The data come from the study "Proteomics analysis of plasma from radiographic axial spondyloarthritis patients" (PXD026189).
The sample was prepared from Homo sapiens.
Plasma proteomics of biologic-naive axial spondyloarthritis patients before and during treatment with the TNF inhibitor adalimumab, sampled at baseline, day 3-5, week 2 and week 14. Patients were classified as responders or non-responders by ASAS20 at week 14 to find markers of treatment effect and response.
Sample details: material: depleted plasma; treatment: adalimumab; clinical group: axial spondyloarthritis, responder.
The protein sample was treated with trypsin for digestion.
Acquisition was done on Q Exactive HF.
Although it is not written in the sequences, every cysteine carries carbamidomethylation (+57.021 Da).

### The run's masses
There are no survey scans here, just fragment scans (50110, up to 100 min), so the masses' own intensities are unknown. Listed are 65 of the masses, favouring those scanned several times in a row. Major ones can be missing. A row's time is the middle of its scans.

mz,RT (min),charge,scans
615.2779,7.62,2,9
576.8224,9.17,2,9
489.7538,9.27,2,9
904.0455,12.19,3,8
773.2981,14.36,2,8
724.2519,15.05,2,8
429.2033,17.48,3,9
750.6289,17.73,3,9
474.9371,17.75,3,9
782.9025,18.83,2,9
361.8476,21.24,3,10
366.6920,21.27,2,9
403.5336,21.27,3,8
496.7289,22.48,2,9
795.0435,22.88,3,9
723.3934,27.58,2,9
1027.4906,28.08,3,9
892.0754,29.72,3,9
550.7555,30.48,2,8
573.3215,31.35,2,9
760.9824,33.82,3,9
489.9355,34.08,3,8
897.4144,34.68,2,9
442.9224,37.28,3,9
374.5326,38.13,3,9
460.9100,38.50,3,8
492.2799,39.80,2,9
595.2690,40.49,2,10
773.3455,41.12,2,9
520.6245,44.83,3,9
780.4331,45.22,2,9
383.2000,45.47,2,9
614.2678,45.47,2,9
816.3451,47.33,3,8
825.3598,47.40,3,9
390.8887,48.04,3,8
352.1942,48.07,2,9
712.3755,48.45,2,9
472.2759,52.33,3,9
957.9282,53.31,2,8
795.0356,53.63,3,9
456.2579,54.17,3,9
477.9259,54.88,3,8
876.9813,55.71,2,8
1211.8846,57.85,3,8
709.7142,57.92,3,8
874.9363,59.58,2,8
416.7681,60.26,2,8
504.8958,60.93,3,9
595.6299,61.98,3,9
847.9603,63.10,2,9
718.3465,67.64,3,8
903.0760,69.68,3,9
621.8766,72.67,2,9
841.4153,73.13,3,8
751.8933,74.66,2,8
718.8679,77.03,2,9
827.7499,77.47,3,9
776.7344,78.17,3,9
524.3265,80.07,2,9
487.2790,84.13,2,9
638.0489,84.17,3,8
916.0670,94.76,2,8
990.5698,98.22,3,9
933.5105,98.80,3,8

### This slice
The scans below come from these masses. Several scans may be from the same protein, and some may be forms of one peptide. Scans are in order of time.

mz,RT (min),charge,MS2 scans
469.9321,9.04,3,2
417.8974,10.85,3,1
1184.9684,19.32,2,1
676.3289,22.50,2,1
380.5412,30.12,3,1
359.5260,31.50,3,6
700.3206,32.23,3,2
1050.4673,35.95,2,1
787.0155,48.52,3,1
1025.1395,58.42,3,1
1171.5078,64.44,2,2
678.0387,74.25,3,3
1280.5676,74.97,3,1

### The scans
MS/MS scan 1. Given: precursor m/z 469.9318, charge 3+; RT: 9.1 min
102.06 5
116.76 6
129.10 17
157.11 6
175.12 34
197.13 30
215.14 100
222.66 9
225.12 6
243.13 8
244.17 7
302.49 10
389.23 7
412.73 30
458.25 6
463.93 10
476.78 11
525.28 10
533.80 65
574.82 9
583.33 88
Interpreted peaks: 102.06: a1+; 157.11: y1-H2O+; 175.12: y1+; 215.14: a2+; 222.66: y3++; 225.12: b2-H2O+; 243.13: b2+; 412.73: y6++; 463.93: precursor-H2O+++; 476.78: y7++; 525.28: y8-NH3++; 533.80: y8++; 574.82: y9-NH3++; 583.33: y9++
Proposed peptide: EIVNKHNELRR
How sure: 0.99
Source protein: Cysteine-rich secretory protein 3 (CRISP3, P54108)

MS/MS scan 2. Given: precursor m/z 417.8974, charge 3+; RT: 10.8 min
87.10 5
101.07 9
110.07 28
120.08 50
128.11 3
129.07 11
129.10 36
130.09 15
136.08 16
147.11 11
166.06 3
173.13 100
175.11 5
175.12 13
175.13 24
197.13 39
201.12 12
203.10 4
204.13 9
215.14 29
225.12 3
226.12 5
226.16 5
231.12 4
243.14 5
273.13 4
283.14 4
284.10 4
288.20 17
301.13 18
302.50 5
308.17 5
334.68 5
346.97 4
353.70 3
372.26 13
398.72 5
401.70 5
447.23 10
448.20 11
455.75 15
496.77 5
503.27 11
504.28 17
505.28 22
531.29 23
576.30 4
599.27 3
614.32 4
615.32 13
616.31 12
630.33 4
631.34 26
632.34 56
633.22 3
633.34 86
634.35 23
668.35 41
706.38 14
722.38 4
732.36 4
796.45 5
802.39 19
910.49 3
Against scan 1, the neutral mass is about 156.10 Da lighter. Shared peaks include that scan's y1+. Shifted by that mass, divided by the ion's charge: that scan's y6++ to 334.68 (y5++ here), y7++ to 398.72 (y6++ here), y8++ to 455.75 (y7++ here), y9++ to 505.28 (y8++ here).
Interpreted peaks: 110.07: immonium H; 175.12: y1+; 215.14: a2+; 225.12: b2-H2O+; 288.20: y2+; 334.68: y5++; 398.72: y6++; 447.23: y7-NH3++; 455.75: y7++; 496.77: y8-NH3++; 505.28: y8++; 531.29: y4+; 668.35: y5+; 796.45: y6+; 910.49: y7+
Proposed peptide: EIVNKHNELR
How sure: 0.99
Source protein: Cysteine-rich secretory protein 3 (CRISP3, P54108) (or a close relative)

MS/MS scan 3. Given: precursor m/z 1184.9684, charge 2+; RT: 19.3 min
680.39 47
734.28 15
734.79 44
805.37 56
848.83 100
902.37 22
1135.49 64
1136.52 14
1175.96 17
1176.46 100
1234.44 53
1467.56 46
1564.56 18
Interpreted peaks: 734.28: y12++; 805.37: y6+; 848.83: y14++; 902.37: b8+; 1135.49: y9+; 1175.96: precursor-H2O++; 1176.46: precursor-NH3++; 1234.44: b11+; 1467.56: y12+; 1564.56: b14+
Proposed peptide: LLCNGDNDCGDQSDEANCRR
How sure: 0.60
Source protein: Complement component C8 beta chain (C8B, P07358), if the peptide is right

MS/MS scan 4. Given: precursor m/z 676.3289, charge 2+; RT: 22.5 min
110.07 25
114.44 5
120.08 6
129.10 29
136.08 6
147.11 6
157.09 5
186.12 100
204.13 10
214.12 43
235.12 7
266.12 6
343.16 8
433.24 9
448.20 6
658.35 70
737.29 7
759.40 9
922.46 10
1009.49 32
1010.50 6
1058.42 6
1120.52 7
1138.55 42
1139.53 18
Interpreted peaks: 129.10: y1-H2O+; 136.08: immonium Y; 147.11: y1+; 186.12: a2+; 204.13: y2+; 214.12: b2+; 343.16: b3+; 433.24: y4+; 658.35: y6+; 759.40: y7+; 922.46: y8+; 1009.49: y9+; 1120.52: y10-H2O+; 1138.55: y10+
Proposed peptide: NVESYTPQTQGK
How sure: 0.99
Source protein: Complement component C8 beta chain (C8B, P07358)

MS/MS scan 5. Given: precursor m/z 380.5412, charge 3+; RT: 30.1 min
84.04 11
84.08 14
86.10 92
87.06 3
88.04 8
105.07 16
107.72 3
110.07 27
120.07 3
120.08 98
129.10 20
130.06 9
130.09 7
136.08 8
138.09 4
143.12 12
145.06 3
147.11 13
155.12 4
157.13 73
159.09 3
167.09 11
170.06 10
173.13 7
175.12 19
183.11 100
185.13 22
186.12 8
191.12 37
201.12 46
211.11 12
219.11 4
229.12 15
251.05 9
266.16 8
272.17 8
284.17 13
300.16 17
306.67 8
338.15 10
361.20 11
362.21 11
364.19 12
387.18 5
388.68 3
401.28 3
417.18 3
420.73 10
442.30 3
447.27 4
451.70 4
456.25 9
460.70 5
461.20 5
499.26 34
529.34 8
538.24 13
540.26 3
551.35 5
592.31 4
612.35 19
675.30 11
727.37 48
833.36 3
Interpreted peaks: 84.04: immonium E-H2O; 84.08: immonium K-NH3; 86.10: immonium L/I; 88.04: immonium D; 110.07: immonium H; 129.10: y1-H2O+; 130.09: y1-NH3+; 147.11: y1+; 201.12: a2+; 211.11: b2-H2O+; 229.12: b2+; 266.16: y2-H2O+; 284.17: y2+; 300.16: b3+; 306.67: y5++; 364.19: y6++; 420.73: y7++; 456.25: y8++; 499.26: y4+; 612.35: y5+; 727.37: y6+
Proposed peptide: EVALDLSQHK
How sure: 0.99
Source protein: Sulfhydryl oxidase 1 (QSOX1, O00391)

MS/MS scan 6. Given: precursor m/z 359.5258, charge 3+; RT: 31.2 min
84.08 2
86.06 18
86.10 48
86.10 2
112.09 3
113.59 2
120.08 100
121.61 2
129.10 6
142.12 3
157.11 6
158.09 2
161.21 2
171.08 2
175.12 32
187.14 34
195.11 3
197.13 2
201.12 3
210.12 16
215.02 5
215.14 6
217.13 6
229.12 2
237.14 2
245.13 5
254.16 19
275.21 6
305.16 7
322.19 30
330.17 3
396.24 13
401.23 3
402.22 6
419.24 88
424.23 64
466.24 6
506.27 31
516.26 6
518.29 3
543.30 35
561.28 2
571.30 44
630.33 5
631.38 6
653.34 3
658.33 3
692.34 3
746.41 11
Interpreted peaks: 112.09: immonium R-NH3; 120.08: immonium F; 157.11: y1-H2O+; 158.09: y1-NH3+; 175.12: y1+; 210.12: y3++; 229.12: b4-NH3++; 245.13: y4-NH3++; 305.16: y2-NH3+; 322.19: y2+; 401.23: y3-H2O+; 402.22: y3-NH3+; 419.24: y3+; 506.27: y4+; 543.30: a5+; 571.30: b5+; 630.33: a6+; 658.33: b6+
Proposed peptide: AVRM[Oxidation]PSPFR
How sure: 0.85
Source protein: Protein ITPRID2 (ITPRID2, P28290)

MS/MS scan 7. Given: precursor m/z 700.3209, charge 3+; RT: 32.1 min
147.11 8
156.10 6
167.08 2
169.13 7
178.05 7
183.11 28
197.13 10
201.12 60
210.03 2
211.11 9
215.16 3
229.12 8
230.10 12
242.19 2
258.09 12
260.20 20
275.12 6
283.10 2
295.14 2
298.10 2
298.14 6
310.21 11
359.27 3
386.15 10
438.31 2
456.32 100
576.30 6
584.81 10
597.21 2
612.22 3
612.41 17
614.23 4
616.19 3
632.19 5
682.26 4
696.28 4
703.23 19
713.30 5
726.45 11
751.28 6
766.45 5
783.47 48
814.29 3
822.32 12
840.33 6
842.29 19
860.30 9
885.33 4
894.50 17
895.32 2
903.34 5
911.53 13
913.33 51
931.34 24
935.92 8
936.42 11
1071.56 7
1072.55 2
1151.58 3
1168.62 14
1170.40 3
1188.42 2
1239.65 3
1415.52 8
Interpreted peaks: 147.11: y1+; 169.13: VP-CO internal; 197.13: VP internal; 201.12: a2+; 211.11: b2-H2O+; 229.12: b2+; 230.10: PC-CO internal; 242.19: y2-H2O+; 258.09: PC internal; 260.20: y2+; 298.10: CH internal; 298.14: b3-H2O+; 310.21: PVL internal; 359.27: y3+; 386.15: PCQ internal; 438.31: y4-H2O+; 456.32: y4+; 576.30: y11-NH3++; 584.81: y11++; 612.41: y6+; 614.23: PCQGNG internal; 682.26: b6-H2O+; 726.45: y7+; 766.45: y8-NH3+; 783.47: y8+; 822.32: b15++; 842.29: b7-H2O+; 860.30: b7+; 894.50: y9-NH3+; 903.34: a8+; 911.53: y9+; 913.33: b8-H2O+; 931.34: b8+; 935.92: y17++; 936.42: y17++ isotope; 1071.56: y10+; 1151.58: y11-NH3+; 1168.62: y11+; 1188.42: b10+; 1239.65: y12+
Proposed peptide: EVSSCHCAPCQGNGVPVLK
How sure: 0.99
Source protein: Complement component C8 beta chain (C8B, P07358)

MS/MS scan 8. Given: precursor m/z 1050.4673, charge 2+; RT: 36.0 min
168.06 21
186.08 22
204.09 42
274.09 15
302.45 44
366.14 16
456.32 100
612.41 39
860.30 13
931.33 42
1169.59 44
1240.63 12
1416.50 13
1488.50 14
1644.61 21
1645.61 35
Against scan 7, the neutral mass is about 0.98 Da heavier. Shared peaks include that scan's b7+, b8+, y4+ and y6+. Shifted by that mass: that scan's y11+ to 1169.59, y12+ to 1240.63.
Interpreted peaks: 456.32: y4+; 612.41: y6+; 860.30: b7+; 931.33: b8+; 1169.59: y11+; 1240.63: y12+; 1644.61: b15+; 1645.61: b15+ isotope
Proposed peptide: EVSSCHCAPCQGN[Deamidated]GVPVLK
How sure: 0.55
Source protein: Complement component C8 beta chain (C8B, P07358), if the peptide is right

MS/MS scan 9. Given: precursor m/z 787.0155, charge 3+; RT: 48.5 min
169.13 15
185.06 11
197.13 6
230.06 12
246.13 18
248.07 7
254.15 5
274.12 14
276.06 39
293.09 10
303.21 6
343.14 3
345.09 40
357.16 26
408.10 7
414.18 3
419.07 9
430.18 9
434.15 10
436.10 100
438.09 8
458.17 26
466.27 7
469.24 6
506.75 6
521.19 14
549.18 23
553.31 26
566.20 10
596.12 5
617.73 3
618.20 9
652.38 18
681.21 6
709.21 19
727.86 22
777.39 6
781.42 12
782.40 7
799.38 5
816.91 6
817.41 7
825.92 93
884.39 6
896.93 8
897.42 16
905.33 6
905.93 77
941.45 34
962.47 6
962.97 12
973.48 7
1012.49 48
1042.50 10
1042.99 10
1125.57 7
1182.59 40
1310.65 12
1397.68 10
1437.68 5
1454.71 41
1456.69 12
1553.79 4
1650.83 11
Interpreted peaks: 169.13: PV-CO internal; 197.13: PV internal; 246.13: CI-CO internal; 248.07: a2+; 254.15: PVG internal; 274.12: CI internal; 276.06: b2+; 303.21: y2+; 357.16: CPV internal; 408.10: a3+; 414.18: CPVG internal; 434.15: CIC internal; 436.10: b3+; 466.27: y3+; 469.24: PVGSQ internal; 506.75: y8++; 521.19: a4+; 549.18: b4+; 553.31: y4+; 652.38: y5+; 681.21: a5+; 709.21: b5+; 727.86: y13++; 777.39: y14++; 781.42: y6+; 816.91: y15-H2O++; 817.41: y15-NH3++; 825.92: y15++; 896.93: y16-H2O++; 897.42: y16-NH3++; 905.33: b7+; 905.93: y16++; 941.45: y7+; 962.47: y17++; 962.97: y17++ isotope; 1012.49: y8+; 1042.50: y18++; 1125.57: y9+; 1182.59: y10+; 1310.65: y11+; 1397.68: y12+; 1437.68: y13-NH3+; 1454.71: y13+; 1650.83: y15+
Proposed peptide: CDCICPVGSQGLACEVSYRK
How sure: 0.99
Source protein: Complement component C8 beta chain (C8B, P07358)

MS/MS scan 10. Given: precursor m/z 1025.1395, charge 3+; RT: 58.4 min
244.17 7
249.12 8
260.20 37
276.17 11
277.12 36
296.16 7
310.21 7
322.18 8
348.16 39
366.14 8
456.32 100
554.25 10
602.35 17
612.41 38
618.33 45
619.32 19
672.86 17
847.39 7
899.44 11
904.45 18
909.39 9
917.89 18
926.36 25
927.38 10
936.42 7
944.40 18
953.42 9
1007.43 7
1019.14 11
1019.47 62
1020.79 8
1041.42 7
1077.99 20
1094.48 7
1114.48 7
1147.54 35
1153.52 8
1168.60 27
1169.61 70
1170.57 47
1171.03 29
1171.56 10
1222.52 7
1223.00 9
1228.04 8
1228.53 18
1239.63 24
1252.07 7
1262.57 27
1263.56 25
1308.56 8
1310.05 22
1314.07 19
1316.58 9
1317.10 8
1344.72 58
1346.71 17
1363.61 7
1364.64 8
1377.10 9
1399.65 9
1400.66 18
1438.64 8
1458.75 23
Against scan 7, this peptide measures about 974.46 Da heavier. Shared peaks include scan 7's y2+, y4+ and y6+.
Interpreted peaks: 260.20: y2+; 296.16: b3-NH3+; 310.21: PVL internal; 456.32: y4+; 554.25: b5-NH3+; 612.41: y6+; 936.42: y17++; 944.40: b16-NH3++; 1019.14: precursor-H2O+++; 1019.47: precursor-NH3+++; 1169.61: y11+; 1222.52: b21-H2O++; 1223.00: b21-NH3++; 1252.07: y22++; 1316.58: y23++; 1400.66: y13+
Proposed peptide: QALEEFQKEVSSCHCAPCQGN[Deamidated]GVPVLK
How sure: 0.70
Next best: QALEEFQ[Deamidated]KEVSSCHCAPCQGNGVPVLK [0.10]; QALEEFQKEVSSCHCAPCQ[Deamidated]GNGVPVLK [0.05]
Source protein: Complement component C8 beta chain (C8B, P07358)

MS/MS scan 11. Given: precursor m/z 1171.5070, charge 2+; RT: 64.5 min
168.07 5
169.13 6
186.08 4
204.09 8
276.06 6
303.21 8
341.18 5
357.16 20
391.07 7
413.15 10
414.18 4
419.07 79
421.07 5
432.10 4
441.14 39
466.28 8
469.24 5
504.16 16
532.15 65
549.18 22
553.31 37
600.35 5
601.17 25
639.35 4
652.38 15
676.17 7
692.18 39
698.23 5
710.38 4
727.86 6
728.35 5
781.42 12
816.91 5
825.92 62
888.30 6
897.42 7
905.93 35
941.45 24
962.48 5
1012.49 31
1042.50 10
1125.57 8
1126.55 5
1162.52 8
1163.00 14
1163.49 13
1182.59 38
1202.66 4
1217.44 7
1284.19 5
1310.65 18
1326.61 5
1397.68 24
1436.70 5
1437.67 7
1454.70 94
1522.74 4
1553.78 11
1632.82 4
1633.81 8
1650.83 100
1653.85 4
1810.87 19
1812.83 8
Interpreted peaks: no assignments
Proposed peptide: no peptide assigned

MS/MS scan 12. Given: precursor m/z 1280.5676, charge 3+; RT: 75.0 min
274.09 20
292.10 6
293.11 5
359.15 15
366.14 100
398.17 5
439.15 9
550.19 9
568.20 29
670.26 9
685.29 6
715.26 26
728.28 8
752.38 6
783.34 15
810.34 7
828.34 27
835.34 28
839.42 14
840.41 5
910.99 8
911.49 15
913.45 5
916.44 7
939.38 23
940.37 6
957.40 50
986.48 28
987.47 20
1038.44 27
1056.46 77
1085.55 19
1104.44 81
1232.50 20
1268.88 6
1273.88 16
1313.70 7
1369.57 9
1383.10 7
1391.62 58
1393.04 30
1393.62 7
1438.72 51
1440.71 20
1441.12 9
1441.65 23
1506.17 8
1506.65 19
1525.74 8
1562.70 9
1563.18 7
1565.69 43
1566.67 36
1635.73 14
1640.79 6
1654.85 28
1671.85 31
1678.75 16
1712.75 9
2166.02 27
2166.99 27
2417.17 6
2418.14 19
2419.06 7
Interpreted peaks: 439.15: b4+; 550.19: b5-H2O+; 568.20: b5+; 685.29: y11++; 715.26: b6+; 783.34: y13++; 810.34: b7-H2O+; 828.34: b7+; 835.34: y6+; 939.38: b8-H2O+; 957.40: b8+; 1038.44: b9-H2O+; 1056.46: b9+; 1104.44: y9+; 1232.50: y10+; 1273.88: precursor-H2O+++; 1369.57: y11+; 1383.10: y24-NH3++; 1391.62: y24++; 1441.12: y25++; 1565.69: y13+; 1635.73: y28++; 1712.75: y14+
Proposed peptide: EGDHEFLEVPEAQEDVEATFPVHQPGN[Deamidated]YSCSYR as its M+2 isotope
How sure: 0.90
Source protein: Alpha-1B-glycoprotein (A1BG, P04217)

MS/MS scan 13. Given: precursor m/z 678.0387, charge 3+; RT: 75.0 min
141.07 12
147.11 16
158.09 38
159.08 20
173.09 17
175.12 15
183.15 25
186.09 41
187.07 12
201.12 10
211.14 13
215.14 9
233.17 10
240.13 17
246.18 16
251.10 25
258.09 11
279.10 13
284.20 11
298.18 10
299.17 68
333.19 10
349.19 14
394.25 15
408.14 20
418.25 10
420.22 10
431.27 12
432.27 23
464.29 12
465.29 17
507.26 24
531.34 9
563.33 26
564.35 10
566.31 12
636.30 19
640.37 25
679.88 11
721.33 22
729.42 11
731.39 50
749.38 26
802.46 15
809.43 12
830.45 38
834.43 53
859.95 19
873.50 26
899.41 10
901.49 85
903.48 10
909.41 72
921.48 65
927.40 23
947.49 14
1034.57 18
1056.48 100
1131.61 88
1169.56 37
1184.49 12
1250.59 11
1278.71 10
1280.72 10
Interpreted peaks: no assignments
Proposed peptide: no peptide assigned

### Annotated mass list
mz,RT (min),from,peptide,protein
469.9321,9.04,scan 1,EIVNKHNELRR,CRISP3
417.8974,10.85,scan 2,EIVNKHNELR,CRISP3 (or a close relative)
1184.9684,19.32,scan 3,LLCNGDNDCGDQSDEANCRR (uncertain),"C8B, if the peptide is right"
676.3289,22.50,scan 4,NVESYTPQTQGK,C8B
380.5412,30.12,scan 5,EVALDLSQHK,QSOX1
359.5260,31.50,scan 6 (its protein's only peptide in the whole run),AVRM[Oxidation]PSPFR,ITPRID2 (rests on one peptide)
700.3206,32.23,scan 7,EVSSCHCAPCQGNGVPVLK,C8B
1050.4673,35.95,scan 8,EVSSCHCAPCQGN[Deamidated]GVPVLK (uncertain),"C8B, if the peptide is right"
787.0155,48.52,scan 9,CDCICPVGSQGLACEVSYRK,C8B
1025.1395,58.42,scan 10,QALEEFQKEVSSCHCAPCQGN[Deamidated]GVPVLK (site uncertain),C8B
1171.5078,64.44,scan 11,unassigned,-
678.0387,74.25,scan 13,unassigned,-
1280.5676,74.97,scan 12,EGDHEFLEVPEAQEDVEATFPVHQPGN[Deamidated]YSCSYR as its M+2 isotope,A1BG

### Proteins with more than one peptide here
- Scans 1 and 2: 2 peptides of Cysteine-rich secretory protein 3 (CRISP3, P54108). These scans cover residues 41-51 of its 245 residues. 1 of the peptides could also come from a close relative.
- Scans 4, 7, 9 and 10: 4 peptides of Complement component C8 beta chain (C8B, P07358). These scans cover residues 215-226, 491-517 and 521-540 of its 591 residues. Scans 3 and 8 may belong here too.